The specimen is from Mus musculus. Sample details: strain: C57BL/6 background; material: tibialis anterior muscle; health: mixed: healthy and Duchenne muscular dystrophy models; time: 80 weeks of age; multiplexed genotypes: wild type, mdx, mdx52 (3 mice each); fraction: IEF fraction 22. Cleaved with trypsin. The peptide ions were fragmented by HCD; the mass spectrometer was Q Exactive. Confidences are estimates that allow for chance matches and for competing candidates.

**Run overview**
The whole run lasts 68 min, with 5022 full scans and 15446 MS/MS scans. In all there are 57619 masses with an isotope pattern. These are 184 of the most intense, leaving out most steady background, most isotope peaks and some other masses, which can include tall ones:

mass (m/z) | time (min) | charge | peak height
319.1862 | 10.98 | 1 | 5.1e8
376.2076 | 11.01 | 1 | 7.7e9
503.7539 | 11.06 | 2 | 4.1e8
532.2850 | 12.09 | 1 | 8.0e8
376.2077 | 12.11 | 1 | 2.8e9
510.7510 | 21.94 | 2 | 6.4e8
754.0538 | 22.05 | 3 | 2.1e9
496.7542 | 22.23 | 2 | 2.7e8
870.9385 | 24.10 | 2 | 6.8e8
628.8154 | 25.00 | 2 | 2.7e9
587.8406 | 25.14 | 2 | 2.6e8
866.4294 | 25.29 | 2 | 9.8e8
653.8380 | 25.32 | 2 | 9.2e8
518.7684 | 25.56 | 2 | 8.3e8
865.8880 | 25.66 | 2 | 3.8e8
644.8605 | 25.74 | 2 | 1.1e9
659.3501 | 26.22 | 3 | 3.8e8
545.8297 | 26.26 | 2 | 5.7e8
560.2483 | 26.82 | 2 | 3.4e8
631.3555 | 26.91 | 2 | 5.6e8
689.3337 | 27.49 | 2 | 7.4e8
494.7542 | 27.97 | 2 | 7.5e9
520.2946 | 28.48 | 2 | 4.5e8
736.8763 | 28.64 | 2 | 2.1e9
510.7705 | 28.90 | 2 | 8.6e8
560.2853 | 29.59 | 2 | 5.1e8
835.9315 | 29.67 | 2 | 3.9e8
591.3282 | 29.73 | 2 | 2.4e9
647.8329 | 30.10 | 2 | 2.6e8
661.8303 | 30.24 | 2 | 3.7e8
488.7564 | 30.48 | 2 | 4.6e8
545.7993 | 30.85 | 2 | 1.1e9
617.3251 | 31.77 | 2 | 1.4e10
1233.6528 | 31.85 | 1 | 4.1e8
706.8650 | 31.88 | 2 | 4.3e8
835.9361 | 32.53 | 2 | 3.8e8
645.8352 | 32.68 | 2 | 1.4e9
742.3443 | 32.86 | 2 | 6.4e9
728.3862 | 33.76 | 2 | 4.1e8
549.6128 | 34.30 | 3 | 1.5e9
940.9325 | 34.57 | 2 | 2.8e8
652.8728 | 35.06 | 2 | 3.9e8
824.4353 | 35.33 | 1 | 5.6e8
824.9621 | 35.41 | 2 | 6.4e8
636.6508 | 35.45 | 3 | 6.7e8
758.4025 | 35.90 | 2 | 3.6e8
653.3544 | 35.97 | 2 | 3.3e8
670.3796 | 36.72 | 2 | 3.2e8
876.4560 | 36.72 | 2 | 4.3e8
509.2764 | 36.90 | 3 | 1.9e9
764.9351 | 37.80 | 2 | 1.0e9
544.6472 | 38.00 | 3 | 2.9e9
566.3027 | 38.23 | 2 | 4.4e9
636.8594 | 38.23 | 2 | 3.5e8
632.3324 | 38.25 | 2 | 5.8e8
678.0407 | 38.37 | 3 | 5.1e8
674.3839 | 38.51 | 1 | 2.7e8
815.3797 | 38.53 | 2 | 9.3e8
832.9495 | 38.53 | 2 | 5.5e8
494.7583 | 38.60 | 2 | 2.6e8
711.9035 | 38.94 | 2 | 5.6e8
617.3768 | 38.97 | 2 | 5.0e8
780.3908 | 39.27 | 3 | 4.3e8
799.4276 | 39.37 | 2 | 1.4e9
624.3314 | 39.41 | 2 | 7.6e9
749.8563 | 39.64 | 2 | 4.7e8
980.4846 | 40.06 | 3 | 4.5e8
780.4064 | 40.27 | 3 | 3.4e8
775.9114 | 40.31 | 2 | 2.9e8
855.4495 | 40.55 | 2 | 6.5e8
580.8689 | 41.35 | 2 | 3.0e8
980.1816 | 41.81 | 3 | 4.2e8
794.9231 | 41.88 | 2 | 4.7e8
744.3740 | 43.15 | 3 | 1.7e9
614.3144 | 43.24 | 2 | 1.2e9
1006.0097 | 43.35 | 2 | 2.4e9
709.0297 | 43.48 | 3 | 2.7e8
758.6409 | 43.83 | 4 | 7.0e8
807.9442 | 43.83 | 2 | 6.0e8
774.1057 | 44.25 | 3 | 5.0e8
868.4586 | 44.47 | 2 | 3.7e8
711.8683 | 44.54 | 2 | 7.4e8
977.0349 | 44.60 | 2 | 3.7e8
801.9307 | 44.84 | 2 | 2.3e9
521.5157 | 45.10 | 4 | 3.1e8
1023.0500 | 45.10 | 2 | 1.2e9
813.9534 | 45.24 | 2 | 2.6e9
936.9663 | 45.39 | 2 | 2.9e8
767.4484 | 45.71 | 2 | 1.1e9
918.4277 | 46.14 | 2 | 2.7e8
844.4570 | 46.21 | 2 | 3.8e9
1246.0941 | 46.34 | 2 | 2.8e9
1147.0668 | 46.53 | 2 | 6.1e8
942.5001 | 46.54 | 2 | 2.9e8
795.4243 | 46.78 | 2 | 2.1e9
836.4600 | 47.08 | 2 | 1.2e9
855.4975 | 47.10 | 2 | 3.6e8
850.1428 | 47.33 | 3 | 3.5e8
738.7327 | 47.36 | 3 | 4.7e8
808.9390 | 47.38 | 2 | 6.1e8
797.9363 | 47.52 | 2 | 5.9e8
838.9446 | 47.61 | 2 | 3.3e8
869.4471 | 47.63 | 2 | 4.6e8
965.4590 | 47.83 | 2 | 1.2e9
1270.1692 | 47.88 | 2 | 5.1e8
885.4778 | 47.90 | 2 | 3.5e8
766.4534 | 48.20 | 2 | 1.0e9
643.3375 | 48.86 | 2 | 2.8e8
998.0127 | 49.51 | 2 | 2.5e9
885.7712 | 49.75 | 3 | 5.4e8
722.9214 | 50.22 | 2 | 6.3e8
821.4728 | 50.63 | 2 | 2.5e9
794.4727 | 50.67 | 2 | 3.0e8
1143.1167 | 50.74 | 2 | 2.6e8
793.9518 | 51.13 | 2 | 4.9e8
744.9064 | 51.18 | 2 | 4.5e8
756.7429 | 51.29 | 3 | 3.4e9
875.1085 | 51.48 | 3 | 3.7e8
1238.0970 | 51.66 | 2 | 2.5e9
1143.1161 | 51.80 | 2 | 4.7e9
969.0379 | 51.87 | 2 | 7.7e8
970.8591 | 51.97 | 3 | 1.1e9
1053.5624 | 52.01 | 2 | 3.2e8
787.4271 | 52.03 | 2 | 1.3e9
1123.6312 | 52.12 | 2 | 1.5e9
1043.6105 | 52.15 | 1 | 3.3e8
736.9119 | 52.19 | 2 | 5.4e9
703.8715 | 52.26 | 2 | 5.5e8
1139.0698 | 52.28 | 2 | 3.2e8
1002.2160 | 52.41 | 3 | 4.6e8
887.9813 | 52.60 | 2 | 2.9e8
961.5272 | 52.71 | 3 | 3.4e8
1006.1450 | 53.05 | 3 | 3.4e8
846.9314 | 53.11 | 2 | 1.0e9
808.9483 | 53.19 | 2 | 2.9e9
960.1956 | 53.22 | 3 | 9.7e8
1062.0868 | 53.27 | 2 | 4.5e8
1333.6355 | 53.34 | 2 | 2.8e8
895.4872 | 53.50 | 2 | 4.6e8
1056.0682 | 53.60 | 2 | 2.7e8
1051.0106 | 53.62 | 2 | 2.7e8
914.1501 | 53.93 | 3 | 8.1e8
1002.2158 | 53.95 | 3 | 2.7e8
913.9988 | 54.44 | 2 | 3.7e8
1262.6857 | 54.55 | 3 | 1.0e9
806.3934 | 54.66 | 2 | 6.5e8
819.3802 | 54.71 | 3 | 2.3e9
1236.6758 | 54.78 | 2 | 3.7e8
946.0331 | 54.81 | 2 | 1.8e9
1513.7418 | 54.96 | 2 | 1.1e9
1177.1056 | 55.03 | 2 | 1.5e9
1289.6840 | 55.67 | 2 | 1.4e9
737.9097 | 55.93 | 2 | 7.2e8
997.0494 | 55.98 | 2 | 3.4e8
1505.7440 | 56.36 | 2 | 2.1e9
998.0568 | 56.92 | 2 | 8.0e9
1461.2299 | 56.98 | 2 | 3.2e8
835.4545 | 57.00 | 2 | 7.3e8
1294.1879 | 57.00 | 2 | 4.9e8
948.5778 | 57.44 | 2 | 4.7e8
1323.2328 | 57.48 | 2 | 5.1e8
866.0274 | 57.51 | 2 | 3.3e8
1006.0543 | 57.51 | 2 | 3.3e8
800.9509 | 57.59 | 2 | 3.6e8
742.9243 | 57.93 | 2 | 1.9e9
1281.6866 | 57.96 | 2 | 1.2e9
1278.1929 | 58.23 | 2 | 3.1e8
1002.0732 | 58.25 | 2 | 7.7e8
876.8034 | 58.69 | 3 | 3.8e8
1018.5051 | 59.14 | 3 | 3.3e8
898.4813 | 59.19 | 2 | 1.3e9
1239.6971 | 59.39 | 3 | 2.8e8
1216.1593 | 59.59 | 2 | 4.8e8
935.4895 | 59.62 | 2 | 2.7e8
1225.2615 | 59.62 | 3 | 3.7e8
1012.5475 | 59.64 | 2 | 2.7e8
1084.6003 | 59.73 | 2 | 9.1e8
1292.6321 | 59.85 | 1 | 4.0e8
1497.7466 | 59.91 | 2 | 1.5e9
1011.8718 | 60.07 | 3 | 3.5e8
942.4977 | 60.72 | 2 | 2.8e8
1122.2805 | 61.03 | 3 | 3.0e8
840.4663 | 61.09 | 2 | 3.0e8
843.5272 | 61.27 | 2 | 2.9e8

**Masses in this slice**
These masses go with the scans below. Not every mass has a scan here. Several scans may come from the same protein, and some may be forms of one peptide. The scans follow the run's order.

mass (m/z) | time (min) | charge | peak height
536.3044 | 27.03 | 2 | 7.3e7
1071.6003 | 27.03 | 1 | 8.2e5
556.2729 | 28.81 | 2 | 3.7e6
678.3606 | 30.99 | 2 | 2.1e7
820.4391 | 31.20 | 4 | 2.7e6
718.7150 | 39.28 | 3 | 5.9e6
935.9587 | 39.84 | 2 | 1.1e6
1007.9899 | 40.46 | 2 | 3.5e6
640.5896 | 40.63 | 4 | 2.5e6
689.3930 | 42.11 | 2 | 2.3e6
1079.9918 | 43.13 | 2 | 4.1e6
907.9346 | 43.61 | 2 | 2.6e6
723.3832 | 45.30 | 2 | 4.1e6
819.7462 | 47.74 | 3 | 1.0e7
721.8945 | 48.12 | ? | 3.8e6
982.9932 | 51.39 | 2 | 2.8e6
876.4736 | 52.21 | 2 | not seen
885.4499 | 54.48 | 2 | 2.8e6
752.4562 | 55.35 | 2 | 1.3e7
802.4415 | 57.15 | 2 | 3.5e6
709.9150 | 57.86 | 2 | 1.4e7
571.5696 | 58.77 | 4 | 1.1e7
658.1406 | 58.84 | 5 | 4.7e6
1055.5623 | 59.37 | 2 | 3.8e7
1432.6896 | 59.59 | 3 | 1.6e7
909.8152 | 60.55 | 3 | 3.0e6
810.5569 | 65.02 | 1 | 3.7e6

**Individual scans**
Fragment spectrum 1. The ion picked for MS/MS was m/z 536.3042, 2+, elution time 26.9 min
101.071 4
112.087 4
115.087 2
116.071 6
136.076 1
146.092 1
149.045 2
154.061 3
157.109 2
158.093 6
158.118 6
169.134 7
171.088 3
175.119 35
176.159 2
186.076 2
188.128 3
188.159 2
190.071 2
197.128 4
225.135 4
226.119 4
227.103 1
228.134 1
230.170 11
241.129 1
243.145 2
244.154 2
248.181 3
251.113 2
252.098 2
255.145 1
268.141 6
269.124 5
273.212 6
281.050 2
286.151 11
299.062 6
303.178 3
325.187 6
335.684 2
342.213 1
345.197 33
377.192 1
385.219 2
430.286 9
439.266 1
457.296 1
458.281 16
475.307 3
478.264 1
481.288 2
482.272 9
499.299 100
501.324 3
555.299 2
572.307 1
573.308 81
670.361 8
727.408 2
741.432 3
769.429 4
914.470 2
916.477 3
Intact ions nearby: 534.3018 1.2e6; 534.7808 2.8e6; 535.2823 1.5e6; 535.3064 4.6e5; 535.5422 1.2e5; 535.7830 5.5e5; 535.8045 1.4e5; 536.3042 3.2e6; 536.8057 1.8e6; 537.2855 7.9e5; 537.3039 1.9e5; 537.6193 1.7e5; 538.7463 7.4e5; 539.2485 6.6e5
Ions assigned:
y1 +R 175.119
y2 +Q 303.178
y4 +PV 499.299
y6 +ID 727.408
b1 +(tmt)-D 345.197
b2 +I 458.281
b3 +D 573.308
b4 +P 670.361
b5 +V 769.429
y1-18 157.109
y1-17 158.093
y2-17 286.151
y3-17 385.219
y4-18 481.288
y4-17 482.272
b3-18 555.299
a2 430.286
a5 741.432
internal-PV-28 169.134
internal-PV 197.128
internal-VQ 228.134
internal-PVQ 325.187
imm(Q) 101.071
imm(R-17) 112.087
intact tag 230.170
Top candidate: (tmt)-DIDPVQR
Estimated probability: 99%
Source protein: Phosphorylase b kinase regulatory subunit beta (Phkb, Q7TSH2)

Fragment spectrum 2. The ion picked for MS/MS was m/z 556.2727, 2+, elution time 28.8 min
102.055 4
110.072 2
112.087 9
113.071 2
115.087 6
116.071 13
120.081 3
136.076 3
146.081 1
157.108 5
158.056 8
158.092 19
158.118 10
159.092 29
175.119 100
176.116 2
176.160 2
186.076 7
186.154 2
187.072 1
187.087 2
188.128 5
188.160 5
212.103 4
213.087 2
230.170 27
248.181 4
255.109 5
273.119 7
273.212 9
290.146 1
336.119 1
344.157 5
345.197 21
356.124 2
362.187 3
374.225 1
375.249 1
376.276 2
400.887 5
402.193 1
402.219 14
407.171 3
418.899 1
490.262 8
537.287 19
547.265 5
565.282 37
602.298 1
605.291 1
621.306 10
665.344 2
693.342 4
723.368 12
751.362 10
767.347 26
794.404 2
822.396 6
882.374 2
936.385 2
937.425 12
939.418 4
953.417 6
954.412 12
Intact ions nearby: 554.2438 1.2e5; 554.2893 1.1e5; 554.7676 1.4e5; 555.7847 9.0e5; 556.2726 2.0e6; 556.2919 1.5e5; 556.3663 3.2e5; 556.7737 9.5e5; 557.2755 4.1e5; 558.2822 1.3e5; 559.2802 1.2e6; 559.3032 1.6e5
Ions assigned:
y1 +R 175.119
y2 +D 290.146
y4 +WA 547.265
y6 +GY 767.347
b1 +(tmt)-D 345.197
b2 +G 402.219
b3 +Y 565.282
b4 +W 751.362
b5 +A 822.396
b6 +D 937.425
y1-18 157.108
y1-17 158.092
y2-17 273.119
y3-17 344.157
a2 374.225
a3 537.287
a4 723.368
a5 794.404
internal-AD 187.072
internal-GYW 407.171
imm(R-17) 112.087
imm(Y) 136.076
imm(W) 159.092
intact tag 230.170
Top candidate: (tmt)-DGYWADR
Estimated probability: 98%
Source protein: Macrophage mannose receptor 1 (Mrc1, Q61830)

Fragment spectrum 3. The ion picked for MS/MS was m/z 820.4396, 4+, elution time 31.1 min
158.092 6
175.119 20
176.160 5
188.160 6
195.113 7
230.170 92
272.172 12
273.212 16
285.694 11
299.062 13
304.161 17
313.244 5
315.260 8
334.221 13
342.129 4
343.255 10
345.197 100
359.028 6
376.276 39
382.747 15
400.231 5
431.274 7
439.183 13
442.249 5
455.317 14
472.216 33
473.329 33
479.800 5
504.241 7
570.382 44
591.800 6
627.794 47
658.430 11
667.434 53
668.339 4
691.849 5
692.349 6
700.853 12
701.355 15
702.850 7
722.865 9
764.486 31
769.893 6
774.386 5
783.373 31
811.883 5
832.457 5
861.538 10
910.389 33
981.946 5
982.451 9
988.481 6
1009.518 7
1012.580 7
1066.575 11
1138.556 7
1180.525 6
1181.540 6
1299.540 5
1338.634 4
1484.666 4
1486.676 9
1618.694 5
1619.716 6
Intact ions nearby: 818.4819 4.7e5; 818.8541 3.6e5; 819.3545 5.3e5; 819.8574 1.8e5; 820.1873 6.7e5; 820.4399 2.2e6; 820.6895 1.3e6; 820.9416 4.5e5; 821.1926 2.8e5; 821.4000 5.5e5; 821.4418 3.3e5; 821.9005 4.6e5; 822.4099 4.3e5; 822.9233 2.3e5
Ions assigned:
y1 +K(tmt) 376.276
y2 +P 473.329
y3 +P 570.382
y3^2 285.694
y4 +P 667.434
y4^2 334.221
y5 +P 764.486
y5^2 382.747
y6 +P 861.538
y6^2 431.274
y7^2 +P 479.800
y8^2 +K(tmt) 658.430
y16^2 1012.580
y20^3 832.457
b1 +(tmt)-D 345.197
b2 +P 442.249
b4 +PE 668.339
b5 +D 783.373
b9^2 627.794
b17^2 981.946
y2-18 455.317
internal-PP 195.113
internal-PED 342.129
internal-PPED 439.183
internal-EDAR 472.216
intact tag 230.170
b17^2 isotope 982.451
Top candidate: (tmt)-DPPEDAREDPAAAGPEDK(tmt)PPPPPPK(tmt) picked at isotope +1
Estimated probability: 99%
Source protein: La ribonucleoprotein 1B (Larp1b, F6U5V1)

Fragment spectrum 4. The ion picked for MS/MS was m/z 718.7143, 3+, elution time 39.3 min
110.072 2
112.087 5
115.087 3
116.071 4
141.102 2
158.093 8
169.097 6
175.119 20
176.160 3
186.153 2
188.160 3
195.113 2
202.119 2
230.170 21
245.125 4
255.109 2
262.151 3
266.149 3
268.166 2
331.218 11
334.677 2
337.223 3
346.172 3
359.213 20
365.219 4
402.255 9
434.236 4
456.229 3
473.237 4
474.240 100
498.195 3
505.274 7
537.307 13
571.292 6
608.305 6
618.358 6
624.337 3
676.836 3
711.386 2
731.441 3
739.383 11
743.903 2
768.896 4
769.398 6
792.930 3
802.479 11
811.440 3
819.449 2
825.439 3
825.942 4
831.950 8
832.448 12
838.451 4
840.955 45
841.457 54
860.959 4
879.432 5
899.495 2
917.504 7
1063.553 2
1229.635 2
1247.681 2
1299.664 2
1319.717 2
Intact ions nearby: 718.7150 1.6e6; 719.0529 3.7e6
Ions assigned:
y1 +R 175.119
y2 +S 262.151
y4 +AT 434.236
y5 +A 505.274
y6 +L 618.358
y7 +L 731.441
y8 +A 802.479
y9 +D 917.504
y10^2 +R 537.307
y15^2 743.903
y17^2 +PP 840.955
b1 +(tmt)-E 359.213
b2 +D 474.240
b3 +P 571.292
b5 +PA 739.383
b6 +V 838.451
b11^2 676.836
b13^2 +AL 768.896
b14^2 +L 825.439
b15^2 +A 860.959
y1-17 158.093
y2-17 245.125
y3-17 346.172
y9-18 899.495
y13-17 1299.664
y17-18^2 831.950
y17-17^2 832.448
b2-18 456.229
a1 331.218
a5 711.386
internal-PA-28 141.102
internal-PA 169.097
internal-PP 195.113
internal-PPA 266.149
internal-PAV 268.166
internal-PPAV 365.219
imm(R-17) 112.087
intact tag 230.170
b13^2 isotope 769.398
b14^2 isotope 825.942
y17^2 isotope 841.457
Top candidate: (tmt)-EDPPAVAGDRDALLAATSR
Estimated probability: 99%
Source protein: La ribonucleoprotein 1B (Larp1b, F6U5V1)

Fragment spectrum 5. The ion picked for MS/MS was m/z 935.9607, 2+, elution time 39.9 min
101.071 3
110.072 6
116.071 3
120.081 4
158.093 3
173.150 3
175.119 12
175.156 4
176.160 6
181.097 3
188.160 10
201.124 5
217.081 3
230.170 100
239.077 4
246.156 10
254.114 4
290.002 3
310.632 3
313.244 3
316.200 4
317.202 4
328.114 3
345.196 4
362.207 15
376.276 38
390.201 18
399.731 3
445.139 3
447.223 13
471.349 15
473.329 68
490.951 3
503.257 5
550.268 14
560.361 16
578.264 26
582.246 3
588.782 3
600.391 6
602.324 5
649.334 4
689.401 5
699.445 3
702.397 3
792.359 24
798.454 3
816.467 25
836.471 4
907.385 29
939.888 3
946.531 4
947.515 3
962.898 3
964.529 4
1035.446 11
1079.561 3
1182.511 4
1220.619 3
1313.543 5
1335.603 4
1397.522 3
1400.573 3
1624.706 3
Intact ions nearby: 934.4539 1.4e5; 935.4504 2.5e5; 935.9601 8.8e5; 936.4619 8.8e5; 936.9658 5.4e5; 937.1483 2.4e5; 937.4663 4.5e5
Ions assigned:
y1 +K(tmt) 376.276
y2 +P 473.329
y3 +S 560.361
y4 +E 689.401
y5 +F 836.471
y6 +Q 964.529
y7 +D 1079.561
b1 +(tmt)-C(cam) 390.201
b2 +G 447.223
b3 +M 578.264
b5 +VD 792.359
b6 +D 907.385
b7 +Q 1035.446
b8 +F 1182.511
a1 362.207
a3 550.268
internal-ES 217.081
imm(Q) 101.071
imm(F) 120.081
intact tag 230.170
Top candidate: (tmt)-C(cam)GMVDDQFESPK(tmt)
Estimated probability: 99%
Source protein: Sickle tail protein (Skt, A2AQ25)

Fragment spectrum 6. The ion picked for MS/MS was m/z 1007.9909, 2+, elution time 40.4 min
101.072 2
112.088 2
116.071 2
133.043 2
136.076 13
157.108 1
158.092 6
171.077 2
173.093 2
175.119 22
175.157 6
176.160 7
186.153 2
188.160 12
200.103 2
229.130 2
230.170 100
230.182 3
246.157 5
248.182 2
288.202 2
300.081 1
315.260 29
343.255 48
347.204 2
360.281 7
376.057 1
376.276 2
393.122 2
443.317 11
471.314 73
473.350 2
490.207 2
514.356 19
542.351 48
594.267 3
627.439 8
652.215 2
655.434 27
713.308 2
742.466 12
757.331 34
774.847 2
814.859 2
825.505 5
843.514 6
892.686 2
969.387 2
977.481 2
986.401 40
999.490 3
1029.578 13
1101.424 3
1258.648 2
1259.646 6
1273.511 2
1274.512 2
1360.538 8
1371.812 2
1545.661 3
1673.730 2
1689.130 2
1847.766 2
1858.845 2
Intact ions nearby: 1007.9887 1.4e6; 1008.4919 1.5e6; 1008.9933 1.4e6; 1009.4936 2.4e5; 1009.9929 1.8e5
Ions assigned:
y1 +R 175.119
y2 +A 246.157
y3 +T 347.204
y5 +SC(cam) 594.267
y6 +Y 757.331
y9 +GGD 986.401
y10 +D 1101.424
y12 +TA 1273.511
y13 +S 1360.538
b1 +(tmt)-L 343.255
b2 +Q 471.314
b3 +A 542.351
b4 +L 655.434
b5 +S 742.466
b6 +T 843.514
b8 +AD 1029.578
b11 +GGD 1258.648
y1-18 157.108
y1-17 158.092
y2-17 229.130
y4-17 490.207
b6-18 825.505
a1 315.260
a2 443.317
a3 514.356
a4 627.439
internal-TA 173.093
internal-QA 200.103
imm(Q) 101.072
imm(R-17) 112.088
imm(C(cam)) 133.043
imm(Y) 136.076
intact tag 230.170
y12 isotope 1274.512
Top candidate: (tmt)-LQALSTADGGDYSC(cam)TAR
Estimated probability: 99%
Source protein: Hemicentin-2 (Hmcn2, A2AJ76)

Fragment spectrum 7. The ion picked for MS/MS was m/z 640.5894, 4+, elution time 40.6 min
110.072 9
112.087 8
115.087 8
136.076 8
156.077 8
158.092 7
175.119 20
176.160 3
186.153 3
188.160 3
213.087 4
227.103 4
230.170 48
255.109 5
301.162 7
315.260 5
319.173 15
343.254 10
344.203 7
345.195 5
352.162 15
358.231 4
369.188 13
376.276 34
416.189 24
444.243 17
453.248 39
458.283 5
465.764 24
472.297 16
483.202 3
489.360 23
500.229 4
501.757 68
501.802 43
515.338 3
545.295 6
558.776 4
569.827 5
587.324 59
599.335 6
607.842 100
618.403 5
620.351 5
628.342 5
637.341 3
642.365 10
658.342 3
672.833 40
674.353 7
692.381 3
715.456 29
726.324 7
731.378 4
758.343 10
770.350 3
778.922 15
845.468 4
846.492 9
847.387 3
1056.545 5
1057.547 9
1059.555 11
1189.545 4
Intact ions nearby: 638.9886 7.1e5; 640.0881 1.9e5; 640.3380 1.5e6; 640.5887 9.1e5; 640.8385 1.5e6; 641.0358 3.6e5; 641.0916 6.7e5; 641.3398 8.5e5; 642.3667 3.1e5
Ions assigned:
y1 +K(tmt) 376.276
y2 +I 489.360
y3 +E 618.403
y4 +P 715.456
y4^2 358.231
y5 +M 846.492
y6^2 +R 501.802
y8^2 +PD 607.842
y11^2 +NLD 778.922
b1 +(tmt)-L 343.254
b2 +E 472.297
b3 +D 587.324
b4 +S 674.353
b5 +G 731.378
b6^2 +R 444.243
b7^2 +N(deam) 501.757
b8^2 +N 558.776
b10^2 +LD 672.833
y8-17^2 599.335
a1 315.260
internal-DP 213.087
internal-PE 227.103
internal-SGR 301.162
internal-PDR 369.188
internal-DSGR 416.189
internal-PDRM 500.229
internal-PDRMPE 726.324
imm(R-17) 112.087
intact tag 230.170
Top candidate: (tmt)-LEDSGRN(deam)NLDPDRMPEIK(tmt) picked at isotope +1
Estimated probability: 90%
Source protein: Ecto-ADP-ribosyltransferase 3 (Art3, Q8R2G4)

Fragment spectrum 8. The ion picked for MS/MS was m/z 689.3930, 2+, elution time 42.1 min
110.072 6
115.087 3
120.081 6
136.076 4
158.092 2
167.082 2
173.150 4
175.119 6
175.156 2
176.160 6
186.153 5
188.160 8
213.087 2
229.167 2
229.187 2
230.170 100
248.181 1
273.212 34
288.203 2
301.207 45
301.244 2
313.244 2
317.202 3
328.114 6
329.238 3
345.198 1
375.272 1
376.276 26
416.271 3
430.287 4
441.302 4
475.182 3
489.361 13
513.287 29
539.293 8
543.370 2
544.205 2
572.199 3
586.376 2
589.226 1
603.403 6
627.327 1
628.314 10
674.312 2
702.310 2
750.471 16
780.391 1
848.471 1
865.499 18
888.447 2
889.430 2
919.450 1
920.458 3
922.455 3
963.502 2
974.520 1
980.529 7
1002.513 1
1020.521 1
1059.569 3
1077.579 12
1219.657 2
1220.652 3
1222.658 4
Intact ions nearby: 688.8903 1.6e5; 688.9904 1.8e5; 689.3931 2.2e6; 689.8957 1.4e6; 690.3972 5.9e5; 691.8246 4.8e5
Ions assigned:
y1 +K(tmt) 376.276
y2 +L 489.361
y3 +N 603.403
y4 +F 750.471
y5 +D 865.499
y6 +N(deam) 980.529
y7 +P 1077.579
y7^2 539.293
b1 +(tmt)-A 301.207
b3 +PN(deam) 513.287
b4 +D 628.314
b6 +FN 889.430
b7 +L 1002.513
y3-17 586.376
y5-17 848.471
y6-17 963.502
y7-18 1059.569
a1 273.212
a7 974.520
internal-PN(deam) 213.087
internal-PN(deam)D 328.114
internal-PN(deam)DF 475.182
internal-PN(deam)DFN 589.226
internal-PN(deam)DFNL 702.310
imm(F) 120.081
intact tag 230.170
Top candidate: (tmt)-APN(deam)DFNLK(tmt)
Estimated probability: 99%
Source protein: Glycogen phosphorylase, muscle form (Pygm, Q9WUB3)

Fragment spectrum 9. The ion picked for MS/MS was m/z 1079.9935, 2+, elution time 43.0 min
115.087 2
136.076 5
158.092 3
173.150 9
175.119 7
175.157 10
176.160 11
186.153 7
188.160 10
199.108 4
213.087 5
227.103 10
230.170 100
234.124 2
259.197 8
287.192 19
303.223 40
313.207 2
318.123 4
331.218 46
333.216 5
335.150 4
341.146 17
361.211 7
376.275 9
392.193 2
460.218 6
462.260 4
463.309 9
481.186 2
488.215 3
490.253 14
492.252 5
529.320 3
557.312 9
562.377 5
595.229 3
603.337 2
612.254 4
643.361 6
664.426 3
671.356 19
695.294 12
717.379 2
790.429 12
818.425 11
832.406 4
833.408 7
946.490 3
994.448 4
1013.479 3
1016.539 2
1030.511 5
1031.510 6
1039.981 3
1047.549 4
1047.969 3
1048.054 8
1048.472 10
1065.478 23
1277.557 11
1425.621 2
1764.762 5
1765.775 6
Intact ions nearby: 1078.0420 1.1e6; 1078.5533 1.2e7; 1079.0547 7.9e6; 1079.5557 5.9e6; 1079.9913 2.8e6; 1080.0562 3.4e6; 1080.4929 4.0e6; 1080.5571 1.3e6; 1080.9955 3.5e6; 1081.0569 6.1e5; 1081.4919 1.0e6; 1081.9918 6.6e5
Ions assigned:
y1 +R 175.119
y2 +C(cam) 335.150
y4 +NY 612.254
b1 +(tmt)-T 331.218
b3 +PE 557.312
b4 +N 671.356
b5 +F 818.425
b7 +PD 1030.511
y1-17 158.092
y2-17 318.123
y3-17 481.186
y4-17 595.229
y5-64 695.294
y9-64 1065.478
y11-64 1277.557
y15-64 1764.762
b7-17 1013.479
a1 303.223
a3 529.320
a4 643.361
a5 790.429
internal-PEN 341.146
internal-PENF 488.215
imm(Y) 136.076
intact tag 230.170
b7 isotope 1031.510
y15-64 isotope 1765.775
Top candidate: (tmt)-TPENFPDAGLEM(ox)NYC(cam)R
Estimated probability: 99%
Source protein: Plasminogen (Plg, P20918)

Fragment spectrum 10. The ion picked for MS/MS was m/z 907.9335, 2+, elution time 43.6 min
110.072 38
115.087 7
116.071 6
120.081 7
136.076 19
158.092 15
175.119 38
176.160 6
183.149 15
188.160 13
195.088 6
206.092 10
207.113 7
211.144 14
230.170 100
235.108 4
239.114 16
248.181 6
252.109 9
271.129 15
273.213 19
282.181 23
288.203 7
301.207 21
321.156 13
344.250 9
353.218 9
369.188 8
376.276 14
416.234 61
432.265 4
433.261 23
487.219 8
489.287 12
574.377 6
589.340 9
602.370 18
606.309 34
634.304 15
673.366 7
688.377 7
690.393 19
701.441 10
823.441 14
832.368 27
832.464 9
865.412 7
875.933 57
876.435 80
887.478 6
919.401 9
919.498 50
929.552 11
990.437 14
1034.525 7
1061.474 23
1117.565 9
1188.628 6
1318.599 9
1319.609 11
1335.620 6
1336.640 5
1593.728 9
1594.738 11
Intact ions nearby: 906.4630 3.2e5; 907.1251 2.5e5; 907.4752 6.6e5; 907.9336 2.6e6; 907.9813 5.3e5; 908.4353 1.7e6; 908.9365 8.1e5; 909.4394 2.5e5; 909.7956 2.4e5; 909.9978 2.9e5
Ions assigned:
y1 +R 175.119
y6 690.393
y8 +AA 832.464
y9 +S 919.498
y10 +D 1034.525
b1 +(tmt)-A 301.207
b2 +D 416.234
b3 +W(diox) 634.304
b10 1335.620
y1-17 158.092
y2-17 321.156
y6-17 673.366
y11-64 1117.565
b5-64 832.368
b6-64 919.401
b7-64 990.437
b8-64 1061.474
a1 273.213
a3 606.309
precursor-64^2 875.933
internal-APL 282.181
internal-AAPL 353.218
imm(Y) 136.076
intact tag 230.170
precursor-64^2 isotope 876.435
Top candidate: (tmt)-ADW(diox)M(ox)DSAAPLAAYR
Estimated probability: 90%
Source protein: Peroxisomal acyl-coenzyme A oxidase 3 (Acox3, Q9EPL9)

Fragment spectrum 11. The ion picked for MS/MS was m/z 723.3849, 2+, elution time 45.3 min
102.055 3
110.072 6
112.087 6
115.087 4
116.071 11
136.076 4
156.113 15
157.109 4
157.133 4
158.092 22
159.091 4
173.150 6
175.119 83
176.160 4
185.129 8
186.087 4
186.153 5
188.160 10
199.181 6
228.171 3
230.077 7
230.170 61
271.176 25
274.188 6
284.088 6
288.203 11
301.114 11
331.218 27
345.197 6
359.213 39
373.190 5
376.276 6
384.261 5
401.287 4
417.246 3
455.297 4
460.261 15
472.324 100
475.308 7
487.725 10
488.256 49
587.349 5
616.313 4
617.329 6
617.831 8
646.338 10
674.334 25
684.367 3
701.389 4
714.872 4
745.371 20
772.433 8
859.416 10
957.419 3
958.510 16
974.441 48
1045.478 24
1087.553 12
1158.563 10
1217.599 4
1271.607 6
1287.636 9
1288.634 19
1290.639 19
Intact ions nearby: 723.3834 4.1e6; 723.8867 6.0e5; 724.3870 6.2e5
Ions assigned:
y1 +R 175.119
y2 +L 288.203
y3 +L 401.287
y4 +A 472.324
y5 +D 587.349
y6 +N 701.389
y7 +A 772.433
y8 +W 958.510
y9 +E 1087.553
b1 +(tmt)-E 359.213
b2 +E 488.256
b3 +W 674.334
b4 +A 745.371
b5 +N 859.416
b6 +D 974.441
b7 +A 1045.478
b8 +L 1158.563
y1-18 157.109
y1-17 158.092
y2-17 271.176
y3-17 384.261
y4-17 455.297
y6-17 684.367
b6-17 957.419
a1 331.218
a2 460.261
a3 646.338
precursor-17^2 714.872
internal-AL-28 157.133
internal-AL 185.129
internal-AN 186.087
internal-ND 230.077
internal-AND 301.114
imm(E) 102.055
imm(R-17) 112.087
imm(W) 159.091
intact tag 230.170
Top candidate: (tmt)-EEWANDALLR
Estimated probability: 99%
Source protein: Ecto-ADP-ribosyltransferase 3 (Art3, Q8R2G4)

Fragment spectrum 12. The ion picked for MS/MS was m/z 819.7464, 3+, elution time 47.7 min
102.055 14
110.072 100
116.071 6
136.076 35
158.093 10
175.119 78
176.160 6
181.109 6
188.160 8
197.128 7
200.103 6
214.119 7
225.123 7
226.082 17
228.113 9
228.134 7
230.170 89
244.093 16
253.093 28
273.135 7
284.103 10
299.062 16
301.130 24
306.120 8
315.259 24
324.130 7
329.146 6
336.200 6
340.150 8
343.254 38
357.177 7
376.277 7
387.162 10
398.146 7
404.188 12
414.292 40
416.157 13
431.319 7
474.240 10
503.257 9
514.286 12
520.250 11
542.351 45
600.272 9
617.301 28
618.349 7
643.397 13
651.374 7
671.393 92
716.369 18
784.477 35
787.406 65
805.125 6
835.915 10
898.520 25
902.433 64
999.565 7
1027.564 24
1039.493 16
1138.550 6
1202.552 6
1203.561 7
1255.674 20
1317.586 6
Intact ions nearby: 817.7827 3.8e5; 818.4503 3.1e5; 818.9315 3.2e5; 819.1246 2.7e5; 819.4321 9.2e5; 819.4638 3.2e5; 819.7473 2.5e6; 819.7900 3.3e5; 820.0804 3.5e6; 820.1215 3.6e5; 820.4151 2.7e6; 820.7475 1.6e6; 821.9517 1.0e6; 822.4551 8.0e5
Ions assigned:
y1 +R 175.119
y3 +ND 404.188
y4 +V 503.257
y5 +N 617.301
y6 +V 716.369
y7 +A 787.406
y8 +D 902.433
y9 +H 1039.493
y9^2 520.250
y10 +Y 1202.552
y11 +D 1317.586
b1 +(tmt)-I 343.254
b2 +A 414.292
b3 +Q 542.351
b4 +E 671.393
b5 +L 784.477
b6 +N 898.520
b7 +E 1027.564
b9 +LD 1255.674
b12^2 +YHD 835.915
y1-17 158.093
y3-17 387.162
y5-17 600.272
a1 315.259
a4 643.397
a7 999.565
internal-AQ 200.103
internal-VN 214.119
internal-NE-18 226.082
internal-LN 228.134
internal-NE 244.093
internal-HD 253.093
internal-YH-28 273.135
internal-YH 301.130
internal-HDA 324.130
internal-AQE 329.146
internal-ELN 357.177
internal-DYH 416.157
imm(E) 102.055
imm(H) 110.072
imm(Y) 136.076
intact tag 230.170
y10 isotope 1203.561
Top candidate: (tmt)-IAQELNELDYHDAVNVNDR
Estimated probability: 99%
Source protein: Alpha-actinin-2 (Actn2, Q9JI91)

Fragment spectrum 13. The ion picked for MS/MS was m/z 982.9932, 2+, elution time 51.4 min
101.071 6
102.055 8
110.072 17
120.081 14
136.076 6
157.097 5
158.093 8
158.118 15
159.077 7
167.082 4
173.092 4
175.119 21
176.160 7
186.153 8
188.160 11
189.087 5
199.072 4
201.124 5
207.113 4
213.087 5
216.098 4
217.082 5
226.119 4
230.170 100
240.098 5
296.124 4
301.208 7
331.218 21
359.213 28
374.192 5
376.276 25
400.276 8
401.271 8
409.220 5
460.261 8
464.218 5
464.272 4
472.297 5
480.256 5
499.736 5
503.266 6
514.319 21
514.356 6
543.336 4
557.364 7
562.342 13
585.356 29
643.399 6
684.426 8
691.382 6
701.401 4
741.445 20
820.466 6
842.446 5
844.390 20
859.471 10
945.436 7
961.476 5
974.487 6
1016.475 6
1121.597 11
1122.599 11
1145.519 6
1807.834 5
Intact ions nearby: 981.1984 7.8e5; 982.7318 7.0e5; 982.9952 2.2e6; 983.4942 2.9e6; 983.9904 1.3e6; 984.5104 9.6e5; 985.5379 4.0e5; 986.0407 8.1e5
Ions assigned:
y1 +R 175.119
y3 +SF 409.220
y4 +A 480.256
y7 +QVI 820.466
y10 +TAE 1121.597
b1 +(tmt)-E 359.213
b2 +T 460.261
b6 844.390
b7 +T 945.436
b8 +A 1016.475
b9 +E 1145.519
y1-17 158.093
a1 331.218
precursor-17^2 974.487
imm(Q) 101.071
imm(E) 102.055
imm(F) 120.081
intact tag 230.170
y10 isotope 1122.599
Top candidate: (tmt)-ETADTD(-h2o)TAEQVIASFR
Estimated probability: 50%
Competing matches: (tmt)-ETAD(-h2o)TDTAEQVIASFR - 30%; (tmt)-ETADT(-h2o)DTAEQVIASFR - 5%
Source protein: Alpha-actinin-2 (Actn2, Q9JI91)

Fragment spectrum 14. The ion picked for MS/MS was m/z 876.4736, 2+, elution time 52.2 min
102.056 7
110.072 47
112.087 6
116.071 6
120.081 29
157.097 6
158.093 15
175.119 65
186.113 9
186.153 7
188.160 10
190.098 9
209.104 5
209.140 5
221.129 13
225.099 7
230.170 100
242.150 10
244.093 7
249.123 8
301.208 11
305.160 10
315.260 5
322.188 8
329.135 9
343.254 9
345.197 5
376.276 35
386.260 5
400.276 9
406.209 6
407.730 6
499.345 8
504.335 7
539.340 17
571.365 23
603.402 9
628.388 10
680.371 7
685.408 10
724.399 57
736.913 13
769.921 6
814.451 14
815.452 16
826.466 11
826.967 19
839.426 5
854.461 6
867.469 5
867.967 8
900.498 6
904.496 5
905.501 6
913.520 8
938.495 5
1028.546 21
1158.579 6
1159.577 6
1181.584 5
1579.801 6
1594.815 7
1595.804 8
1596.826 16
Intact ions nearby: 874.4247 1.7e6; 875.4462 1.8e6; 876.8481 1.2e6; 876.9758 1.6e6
Ions assigned:
y1 +R 175.119
y2 +F 322.188
y6 724.399
y7 +D 839.426
y8 +V 938.495
y10 +NE 1181.584
b1 +(tmt)-I 343.254
b2 +K(succ) 571.365
b3 +N 685.408
b4 +E 814.451
b5 +V 913.520
b6 +D 1028.546
y1-17 158.093
y2-17 305.160
y3-17 406.209
a1 315.260
precursor-18^2 867.469
precursor-17^2 867.967
imm(E) 102.056
imm(R-17) 112.087
imm(F) 120.081
intact tag 230.170
Top candidate: (tmt)-IK(succ)NEVDSTLTFR
Estimated probability: 90%
Source protein: Succinate dehydrogenase [ubiquinone] iron-sulfur subunit, mitochondrial (Sdhb, Q9CQA3)

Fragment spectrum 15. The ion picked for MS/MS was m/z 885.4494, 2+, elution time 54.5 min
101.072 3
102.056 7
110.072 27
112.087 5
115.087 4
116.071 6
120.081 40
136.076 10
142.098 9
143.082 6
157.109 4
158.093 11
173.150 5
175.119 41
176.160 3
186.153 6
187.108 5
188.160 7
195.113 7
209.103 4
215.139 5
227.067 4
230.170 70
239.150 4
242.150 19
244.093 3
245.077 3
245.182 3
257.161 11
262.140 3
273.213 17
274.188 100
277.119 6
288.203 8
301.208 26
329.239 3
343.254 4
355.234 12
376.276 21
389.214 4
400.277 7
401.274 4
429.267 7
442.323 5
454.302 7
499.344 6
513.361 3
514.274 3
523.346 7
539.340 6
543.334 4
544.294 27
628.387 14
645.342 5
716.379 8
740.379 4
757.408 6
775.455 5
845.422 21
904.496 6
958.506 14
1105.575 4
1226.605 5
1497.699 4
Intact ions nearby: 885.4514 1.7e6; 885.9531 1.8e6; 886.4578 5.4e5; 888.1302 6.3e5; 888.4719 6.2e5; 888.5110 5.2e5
Ions assigned:
y1 +R 175.119
y2 +V 274.188
y3 +D 389.214
y10 1226.605
b1 +(tmt)-A 301.208
b2 +Q 429.267
b3 +D 544.294
b4 +T 645.342
b5 +A 716.379
b6 +E 845.422
b7 +L 958.506
b8 +F 1105.575
y1-18 157.109
y1-17 158.093
y2-17 257.161
a1 273.213
a2 401.274
internal-ED-18 227.067
internal-QD 244.093
internal-ED 245.077
internal-FE 277.119
imm(Q) 101.072
imm(E) 102.056
imm(R-17) 112.087
imm(F) 120.081
intact tag 230.170
Top candidate: (tmt)-AQDTAELFFEDVR
Estimated probability: 99%
Source protein: Long-chain specific acyl-CoA dehydrogenase, mitochondrial (Acadl, P51174)

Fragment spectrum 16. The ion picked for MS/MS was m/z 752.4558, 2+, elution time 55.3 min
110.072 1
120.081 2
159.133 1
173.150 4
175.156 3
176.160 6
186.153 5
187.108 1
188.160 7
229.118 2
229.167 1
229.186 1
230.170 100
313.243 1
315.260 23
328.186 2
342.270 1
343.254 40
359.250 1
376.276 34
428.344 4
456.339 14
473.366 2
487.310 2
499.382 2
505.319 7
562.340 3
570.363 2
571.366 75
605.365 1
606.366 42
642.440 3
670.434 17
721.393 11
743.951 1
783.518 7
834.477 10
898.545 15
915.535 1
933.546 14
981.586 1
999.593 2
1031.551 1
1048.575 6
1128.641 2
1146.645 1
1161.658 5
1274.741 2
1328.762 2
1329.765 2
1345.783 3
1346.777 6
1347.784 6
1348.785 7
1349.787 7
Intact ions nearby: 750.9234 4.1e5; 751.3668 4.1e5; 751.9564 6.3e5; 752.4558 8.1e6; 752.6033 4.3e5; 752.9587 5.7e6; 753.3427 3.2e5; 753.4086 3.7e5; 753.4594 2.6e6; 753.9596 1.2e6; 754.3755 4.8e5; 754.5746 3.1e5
Ions assigned:
y1 +K(tmt) 376.276
y2 +E 505.319
y3 +T 606.366
y4 +D 721.393
y5 +L 834.477
y6 +V 933.546
y7 +D 1048.575
y8 +L 1161.658
b1 +(tmt)-L 343.254
b2 +L 456.339
b3 +D 571.366
b4 +V 670.434
b5 +L 783.518
b6 +D 898.545
b7 +T 999.593
b8 +E 1128.641
y1-17 359.250
y2-18 487.310
y6-18 915.535
y7-17 1031.551
b7-18 981.586
a1 315.260
a2 428.344
a4 642.440
internal-LD 229.118
internal-LDV 328.186
intact tag 230.170
Top candidate: (tmt)-LLDVLDTEK(tmt)
Estimated probability: 99%
Source protein: Coiled-coil domain-containing protein 91 (Ccdc91, Q9D8L5)

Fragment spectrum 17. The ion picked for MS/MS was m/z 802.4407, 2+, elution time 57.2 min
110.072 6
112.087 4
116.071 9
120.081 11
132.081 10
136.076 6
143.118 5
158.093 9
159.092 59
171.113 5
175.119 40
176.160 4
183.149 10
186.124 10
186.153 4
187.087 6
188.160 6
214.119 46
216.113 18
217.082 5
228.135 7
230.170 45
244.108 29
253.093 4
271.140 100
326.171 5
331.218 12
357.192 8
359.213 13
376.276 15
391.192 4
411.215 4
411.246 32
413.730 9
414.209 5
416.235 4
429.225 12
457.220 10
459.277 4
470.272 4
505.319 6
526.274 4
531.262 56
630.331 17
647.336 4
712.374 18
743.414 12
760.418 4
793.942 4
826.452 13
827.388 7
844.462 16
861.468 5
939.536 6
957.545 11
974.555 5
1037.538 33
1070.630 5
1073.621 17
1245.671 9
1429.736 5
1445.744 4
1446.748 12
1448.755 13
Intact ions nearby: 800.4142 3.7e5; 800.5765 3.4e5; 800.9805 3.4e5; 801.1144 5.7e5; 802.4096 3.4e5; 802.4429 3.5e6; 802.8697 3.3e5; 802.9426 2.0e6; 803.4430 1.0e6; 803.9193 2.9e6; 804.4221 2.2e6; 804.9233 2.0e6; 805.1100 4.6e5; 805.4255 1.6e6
Ions assigned:
y1 +R 175.119
y3 +SE 391.192
y5 +LE(me) 647.336
y6 +L 760.418
y7 +T 861.468
y8 +L 974.555
y9 +V 1073.621
y11 +GD 1245.671
b1 +(tmt)-E 359.213
b2 +G 416.235
b3 +D 531.262
b4 +V 630.331
b5 +L 743.414
b6 +T 844.462
b7 +L 957.545
b8 +L 1070.630
y1-17 158.093
b6-18 826.452
b7-18 939.536
a1 331.218
imm(R-17) 112.087
intact tag 230.170
Top candidate: (tmt)-EGDVLTLLE(me)SER
Estimated probability: 85%
Source protein: Small ribosomal subunit protein eS28 (Rps28, P62858)

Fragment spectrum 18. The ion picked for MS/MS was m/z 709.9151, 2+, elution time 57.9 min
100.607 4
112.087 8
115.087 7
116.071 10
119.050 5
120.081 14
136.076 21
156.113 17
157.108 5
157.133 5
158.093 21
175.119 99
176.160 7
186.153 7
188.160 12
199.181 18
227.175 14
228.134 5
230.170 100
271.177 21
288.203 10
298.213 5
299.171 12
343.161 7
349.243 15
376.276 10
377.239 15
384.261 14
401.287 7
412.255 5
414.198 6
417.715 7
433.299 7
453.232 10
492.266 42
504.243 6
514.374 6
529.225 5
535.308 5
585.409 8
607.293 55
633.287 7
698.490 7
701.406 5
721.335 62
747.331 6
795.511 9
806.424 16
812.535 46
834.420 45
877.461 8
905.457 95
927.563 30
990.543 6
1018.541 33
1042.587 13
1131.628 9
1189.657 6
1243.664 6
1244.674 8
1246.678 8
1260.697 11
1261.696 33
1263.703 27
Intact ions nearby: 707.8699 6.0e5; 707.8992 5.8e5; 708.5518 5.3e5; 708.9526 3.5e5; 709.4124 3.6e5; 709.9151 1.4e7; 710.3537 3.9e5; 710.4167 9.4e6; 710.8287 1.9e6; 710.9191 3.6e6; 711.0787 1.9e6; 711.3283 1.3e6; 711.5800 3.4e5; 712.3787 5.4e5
Ions assigned:
y1 +R 175.119
y2 +L 288.203
y3 +L 401.287
y4 +I 514.374
y5 +A 585.409
y6 +L 698.490
y7 +N 812.535
y8 +D 927.563
y9 +D 1042.587
b1 +(tmt)-F 377.239
b2 +D 492.266
b3 +D 607.293
b4 +N 721.335
b5 +L 834.420
b6 +A 905.457
b7 +I 1018.541
b8 +L 1131.628
y1-18 157.108
y1-17 158.093
y2-17 271.177
y3-17 384.261
y7-17 795.511
a1 349.243
a5 806.424
a6 877.461
a7 990.543
precursor-17^2 701.406
internal-IL-28 199.181
internal-IL 227.175
internal-NL 228.134
internal-LAI 298.213
internal-NLA 299.171
internal-DNL 343.161
internal-NLAI 412.255
internal-DNLA 414.198
imm(R-17) 112.087
imm(F) 120.081
intact tag 230.170
Top candidate: (tmt)-FDDNLAILLR
Estimated probability: 99%
Source protein: Three-prime repair exonuclease 1 (Trex1, Q91XB0)

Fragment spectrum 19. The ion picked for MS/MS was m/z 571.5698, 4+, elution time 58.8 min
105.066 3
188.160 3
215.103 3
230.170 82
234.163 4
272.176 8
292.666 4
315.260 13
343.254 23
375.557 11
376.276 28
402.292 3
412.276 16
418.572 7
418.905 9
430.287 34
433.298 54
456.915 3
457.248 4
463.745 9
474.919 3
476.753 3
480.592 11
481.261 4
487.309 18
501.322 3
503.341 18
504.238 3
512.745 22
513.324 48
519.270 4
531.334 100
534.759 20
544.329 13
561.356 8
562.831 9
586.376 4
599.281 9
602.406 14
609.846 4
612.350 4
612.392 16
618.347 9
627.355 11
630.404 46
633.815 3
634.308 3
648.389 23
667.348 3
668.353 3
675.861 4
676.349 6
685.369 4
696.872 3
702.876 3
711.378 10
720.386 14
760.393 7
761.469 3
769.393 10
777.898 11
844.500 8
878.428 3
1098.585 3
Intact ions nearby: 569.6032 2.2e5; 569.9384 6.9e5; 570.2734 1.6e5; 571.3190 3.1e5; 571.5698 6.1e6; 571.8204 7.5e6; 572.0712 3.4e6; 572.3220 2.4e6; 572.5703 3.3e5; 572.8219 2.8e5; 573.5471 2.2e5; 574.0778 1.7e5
Ions assigned:
y1 +K(tmt) 376.276
y2 +G 433.298
y3 +Q 561.356
y4 +S 648.389
y5 +L 761.469
y9^2 627.355
y11^2 +AD 720.386
y12^2 +D 777.898
b1 +(tmt)-L 343.254
b2 +S 430.287
b3 +T 531.334
b4 +V 630.404
b6 +VD 844.500
y3-17 544.329
y9-18^2 618.347
y10-18^2 675.861
y10-17^2 676.349
y11-18^2 711.378
b2-18 412.276
b3-18 513.324
b4-18 612.392
a1 315.260
a2 402.292
a3 503.341
a4 602.406
internal-VD 215.103
intact tag 230.170
Top candidate: (tmt)-LSTVVDADEIIVLSQGK(tmt) with a calcium ion in place of two protons (+37.947 Da); the site is not settled
Estimated probability: 90%
Source protein: Iron-sulfur clusters transporter ABCB7, mitochondrial (Abcb7, Q61102)

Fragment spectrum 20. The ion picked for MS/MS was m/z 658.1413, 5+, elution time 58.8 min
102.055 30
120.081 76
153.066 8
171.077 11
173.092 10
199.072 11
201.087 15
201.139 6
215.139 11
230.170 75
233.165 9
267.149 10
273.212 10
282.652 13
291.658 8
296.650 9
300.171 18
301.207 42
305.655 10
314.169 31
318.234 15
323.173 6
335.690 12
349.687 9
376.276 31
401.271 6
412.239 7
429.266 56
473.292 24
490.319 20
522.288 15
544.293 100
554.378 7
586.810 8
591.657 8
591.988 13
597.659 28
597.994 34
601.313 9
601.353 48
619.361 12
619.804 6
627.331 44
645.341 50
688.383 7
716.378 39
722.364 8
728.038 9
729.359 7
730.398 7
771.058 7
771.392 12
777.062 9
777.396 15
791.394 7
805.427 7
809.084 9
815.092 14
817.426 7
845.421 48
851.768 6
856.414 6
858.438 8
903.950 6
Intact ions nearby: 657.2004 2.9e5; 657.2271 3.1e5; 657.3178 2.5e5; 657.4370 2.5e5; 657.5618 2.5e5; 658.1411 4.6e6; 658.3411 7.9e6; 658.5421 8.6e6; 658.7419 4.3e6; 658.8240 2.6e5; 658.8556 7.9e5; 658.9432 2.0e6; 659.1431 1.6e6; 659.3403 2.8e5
Compared with scan 15, this peptide measures about 1516.79 Da heavier. Recurring here: that scan's b1, b2, b3, b4, b5 and b6.
Ions assigned:
y1 +K(tmt) 376.276
y2 +N 490.319
y3 +E 619.361
y5 +GE 805.427
y17^3 728.038
y18^3 +F 777.062
b1 +(tmt)-A 301.207
b2 +Q 429.266
b3 +D 544.293
b4 +T 645.341
b5 +A 716.378
b6 +E 845.421
y2-17 473.292
y3-18 601.353
y4-18 730.398
b2-17 412.239
b4-18 627.331
a1 273.212
a2 401.271
a5 688.383
a6 817.426
internal-TA 173.092
internal-AE 201.087
internal-AEL 314.169
imm(E) 102.055
imm(F) 120.081
intact tag 230.170
y18^3 isotope 777.396
Top candidate: (tmt)-AQDTAELFFEDVRLPANALLGEENK(tmt) plus a potassium ion in place of a proton (+37.956 Da), site not determined
Estimated probability: 90%
Source protein: Long-chain specific acyl-CoA dehydrogenase, mitochondrial (Acadl, P51174)

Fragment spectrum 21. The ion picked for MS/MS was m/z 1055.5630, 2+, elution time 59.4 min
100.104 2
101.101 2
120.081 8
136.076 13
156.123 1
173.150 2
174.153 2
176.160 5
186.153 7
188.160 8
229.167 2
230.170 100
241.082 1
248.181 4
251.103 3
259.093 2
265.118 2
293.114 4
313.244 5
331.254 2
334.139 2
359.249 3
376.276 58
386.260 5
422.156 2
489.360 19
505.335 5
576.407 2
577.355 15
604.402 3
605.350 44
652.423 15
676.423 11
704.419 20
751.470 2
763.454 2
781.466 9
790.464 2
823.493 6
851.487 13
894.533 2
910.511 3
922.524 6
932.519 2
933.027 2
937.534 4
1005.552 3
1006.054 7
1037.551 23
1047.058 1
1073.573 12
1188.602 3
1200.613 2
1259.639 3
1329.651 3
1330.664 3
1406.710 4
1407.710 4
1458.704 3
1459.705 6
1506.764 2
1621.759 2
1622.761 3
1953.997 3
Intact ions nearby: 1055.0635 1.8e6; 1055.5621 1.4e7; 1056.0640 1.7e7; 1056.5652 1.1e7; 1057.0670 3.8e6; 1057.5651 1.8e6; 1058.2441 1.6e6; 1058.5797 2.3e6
Ions assigned:
y1 +K(tmt) 376.276
y2 +I 489.360
y3 +Y 652.423
y4 +E 781.466
y5 +E 910.511
y6 +Y 1073.573
y7 +D 1188.602
y8 +A 1259.639
y9 +F 1406.710
b2 +(tmt)-FK(succ) 605.350
b3 +V 704.419
b4 +F 851.487
b5 +A 922.524
b6 +D 1037.551
b7 +Y 1200.613
b8 +E 1329.651
b9 +E 1458.704
b10 +Y 1621.759
y1-17 359.249
y4-18 763.454
a2 577.355
a3 676.423
a4 823.493
a5 894.533
precursor-17^2 1047.058
internal-EE-18 241.082
internal-EE 259.093
internal-YE-28 265.118
internal-YE 293.114
internal-FAD 334.139
internal-YEE 422.156
imm(F) 120.081
imm(Y) 136.076
intact tag 230.170
b8 isotope 1330.664
y9 isotope 1407.710
b10 isotope 1622.761
Top candidate: (tmt)-FK(succ)VFADYEEYIK(tmt)
Estimated probability: 90%
Source protein: Glycogen phosphorylase, muscle form (Pygm, Q9WUB3)

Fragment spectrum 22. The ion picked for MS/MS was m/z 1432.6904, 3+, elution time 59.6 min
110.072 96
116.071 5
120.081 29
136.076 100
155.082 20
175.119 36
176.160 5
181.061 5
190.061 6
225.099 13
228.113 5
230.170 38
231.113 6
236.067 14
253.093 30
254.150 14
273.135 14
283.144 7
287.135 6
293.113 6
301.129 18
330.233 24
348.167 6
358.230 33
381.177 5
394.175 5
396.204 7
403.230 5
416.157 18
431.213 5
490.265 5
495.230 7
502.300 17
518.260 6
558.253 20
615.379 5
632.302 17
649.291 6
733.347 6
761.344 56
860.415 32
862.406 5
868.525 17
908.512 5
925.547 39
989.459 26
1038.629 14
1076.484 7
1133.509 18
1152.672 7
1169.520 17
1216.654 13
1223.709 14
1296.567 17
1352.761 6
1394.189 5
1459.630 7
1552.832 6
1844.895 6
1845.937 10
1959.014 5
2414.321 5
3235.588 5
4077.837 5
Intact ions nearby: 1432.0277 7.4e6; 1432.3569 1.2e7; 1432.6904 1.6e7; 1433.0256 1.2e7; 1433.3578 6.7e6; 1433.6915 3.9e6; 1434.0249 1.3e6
Ions assigned:
y1 +R 175.119
y3 +VE 403.230
y4 +V 502.300
y5 +I 615.379
y8 +PGV 868.525
y9 +G 925.547
y10 +L 1038.629
y11 +N 1152.672
y12 +A 1223.709
y13 +E 1352.761
y15 +AE 1552.832
b1 +(tmt)-Q 358.230
b2 +C(cam) 518.260
b3 +N 632.302
b4 +E 761.344
b5 +V 860.415
b6 +E 989.459
b7 +S 1076.484
b8 +G 1133.509
b9 +Y 1296.567
b10 +Y 1459.630
y2-17 287.135
y9-17 908.512
a1 330.233
a2 490.265
a4 733.347
internal-GP 155.082
internal-DH-28 225.099
internal-DH 253.093
internal-PGV 254.150
internal-HY-28 273.135
internal-YE 293.113
internal-HY 301.129
internal-DHY 416.157
internal-TTLD 431.213
imm(H) 110.072
imm(F) 120.081
imm(Y) 136.076
intact tag 230.170
Top candidate: (tmt)-QC(cam)NEVESGYYFTTLDHYIYEAEEANLGPGVIVVER picked at isotope +2
Estimated probability: 99%
Source protein: Laminin subunit beta-1 (Lamb1, P02469)

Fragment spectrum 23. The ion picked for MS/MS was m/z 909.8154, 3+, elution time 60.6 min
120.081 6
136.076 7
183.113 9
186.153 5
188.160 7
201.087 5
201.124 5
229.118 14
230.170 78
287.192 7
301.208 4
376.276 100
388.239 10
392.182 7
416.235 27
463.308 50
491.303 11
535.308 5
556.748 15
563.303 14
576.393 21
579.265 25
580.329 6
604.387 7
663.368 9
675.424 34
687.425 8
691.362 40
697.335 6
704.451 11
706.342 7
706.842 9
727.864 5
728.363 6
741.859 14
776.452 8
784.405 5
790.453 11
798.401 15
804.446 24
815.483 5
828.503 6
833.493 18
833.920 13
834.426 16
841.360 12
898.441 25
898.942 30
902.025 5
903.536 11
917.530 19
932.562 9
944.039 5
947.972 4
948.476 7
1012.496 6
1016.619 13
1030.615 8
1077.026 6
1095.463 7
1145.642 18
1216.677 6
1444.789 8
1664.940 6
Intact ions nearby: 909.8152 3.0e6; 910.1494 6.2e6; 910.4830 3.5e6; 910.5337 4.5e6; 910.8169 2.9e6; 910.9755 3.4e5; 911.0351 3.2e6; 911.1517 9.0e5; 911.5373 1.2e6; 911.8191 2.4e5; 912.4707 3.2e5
Ions assigned:
y1 +K(tmt) 376.276
y2 +S 463.308
y3 +L 576.393
y4 +Q 704.451
y5 +E 833.493
y6 +V 932.562
y15^2 944.039
b1 +(tmt)-A 301.208
b3 +M(diox)D 579.265
b5 +FD 841.360
b7^2 +RD 556.748
b10^2 +VLS 706.342
b11^2 +A 741.859
b12^2 +L 798.401
b13^2 +A 833.920
b14^2 +E 898.441
b15^2 +V 947.972
b16^2 +E 1012.496
y4-17 687.425
y5-18 815.483
b7-17 1095.463
b10-18^2 697.335
internal-LS-18 183.113
internal-AE 201.087
internal-LS 201.124
internal-EV 229.118
imm(F) 120.081
intact tag 230.170
b10^2 isotope 706.842
b13^2 isotope 834.426
b14^2 isotope 898.942
b15^2 isotope 948.476
Top candidate: (tmt)-AM(diox)DFDRDVLSALAEVEQLSK(tmt)
Estimated probability: 85%
Source protein: Laminin subunit beta-1 (Lamb1, P02469)

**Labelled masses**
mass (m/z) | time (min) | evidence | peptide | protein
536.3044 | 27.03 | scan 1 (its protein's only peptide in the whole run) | (tmt)-DIDPVQR | Phkb (rests on one peptide)
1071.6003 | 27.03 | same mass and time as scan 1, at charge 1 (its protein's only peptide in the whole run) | (tmt)-DIDPVQR | Phkb (rests on one peptide)
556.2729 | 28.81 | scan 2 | (tmt)-DGYWADR | Mrc1
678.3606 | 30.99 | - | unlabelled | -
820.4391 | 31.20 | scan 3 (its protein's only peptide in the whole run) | (tmt)-DPPEDAREDPAAAGPEDK(tmt)PPPPPPK(tmt) picked at isotope +1 | Larp1b (rests on one peptide)
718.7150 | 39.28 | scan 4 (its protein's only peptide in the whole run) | (tmt)-EDPPAVAGDRDALLAATSR | Larp1b (rests on one peptide)
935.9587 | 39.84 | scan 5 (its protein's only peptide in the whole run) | (tmt)-C(cam)GMVDDQFESPK(tmt) | Skt (rests on one peptide)
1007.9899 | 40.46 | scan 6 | (tmt)-LQALSTADGGDYSC(cam)TAR | Hmcn2
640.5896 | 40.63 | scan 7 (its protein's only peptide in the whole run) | (tmt)-LEDSGRN(deam)NLDPDRMPEIK(tmt) picked at isotope +1 | Art3 (rests on one peptide)
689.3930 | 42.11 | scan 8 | (tmt)-APN(deam)DFNLK(tmt) | Pygm
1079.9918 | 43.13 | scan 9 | (tmt)-TPENFPDAGLEM(ox)NYC(cam)R | Plg
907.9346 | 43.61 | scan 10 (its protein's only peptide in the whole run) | (tmt)-ADW(diox)M(ox)DSAAPLAAYR | Acox3 (rests on one peptide)
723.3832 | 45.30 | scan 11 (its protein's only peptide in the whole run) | (tmt)-EEWANDALLR | Art3 (rests on one peptide)
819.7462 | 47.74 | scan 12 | (tmt)-IAQELNELDYHDAVNVNDR | Actn2
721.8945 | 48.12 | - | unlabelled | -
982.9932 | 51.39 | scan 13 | (tmt)-ETADTD(-h2o)TAEQVIASFR (site uncertain) | Actn2
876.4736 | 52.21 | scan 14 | (tmt)-IK(succ)NEVDSTLTFR | Sdhb
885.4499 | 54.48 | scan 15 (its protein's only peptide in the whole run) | (tmt)-AQDTAELFFEDVR | Acadl (rests on one peptide)
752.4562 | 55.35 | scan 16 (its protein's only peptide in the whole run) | (tmt)-LLDVLDTEK(tmt) | Ccdc91 (rests on one peptide)
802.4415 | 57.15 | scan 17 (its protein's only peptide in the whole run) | (tmt)-EGDVLTLLE(me)SER | Rps28 (rests on one peptide)
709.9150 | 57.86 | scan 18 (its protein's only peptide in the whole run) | (tmt)-FDDNLAILLR | Trex1 (rests on one peptide)
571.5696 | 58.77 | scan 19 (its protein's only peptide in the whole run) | (tmt)-LSTVVDADEIIVLSQGK(tmt) plus a calcium ion in place of two protons (+37.947 Da), site not determined | Abcb7 (rests on one peptide)
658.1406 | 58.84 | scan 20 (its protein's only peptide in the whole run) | (tmt)-AQDTAELFFEDVRLPANALLGEENK(tmt) with a potassium ion in place of a proton (+37.956 Da) (unlocalised) | Acadl (rests on one peptide)
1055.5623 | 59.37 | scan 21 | (tmt)-FK(succ)VFADYEEYIK(tmt) | Pygm
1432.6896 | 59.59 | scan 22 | (tmt)-QC(cam)NEVESGYYFTTLDHYIYEAEEANLGPGVIVVER picked at isotope +2 | Lamb1
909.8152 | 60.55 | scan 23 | (tmt)-AM(diox)DFDRDVLSALAEVEQLSK(tmt) | Lamb1
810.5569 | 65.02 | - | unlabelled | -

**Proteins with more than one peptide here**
- Scans 3 and 4: 2 peptides of La ribonucleoprotein 1B (Larp1b, F6U5V1). These scans cover residues 14-32 and 127-151 of its 541 residues.
- Scans 7 and 11: 2 peptides of Ecto-ADP-ribosyltransferase 3 (Art3, Q8R2G4). These scans cover residues 58-67 and 288-305 of its 371 residues.
- Scans 8 and 21: 2 peptides of Glycogen phosphorylase, muscle form (Pygm, Q9WUB3). These scans cover residues 249-256 and 772-783 of its 842 residues.
- Scans 12 and 13: 2 peptides of Alpha-actinin-2 (Actn2, Q9JI91). These scans cover residues 464-482 and 821-836 of its 894 residues.
- Scans 15 and 20: 2 peptides of Long-chain specific acyl-CoA dehydrogenase, mitochondrial (Acadl, P51174). These scans cover residues 255-279 of its 430 residues.
- Scans 22 and 23: 2 peptides of Laminin subunit beta-1 (Lamb1, P02469). These scans cover residues 539-573 and 1444-1463 of its 1786 residues.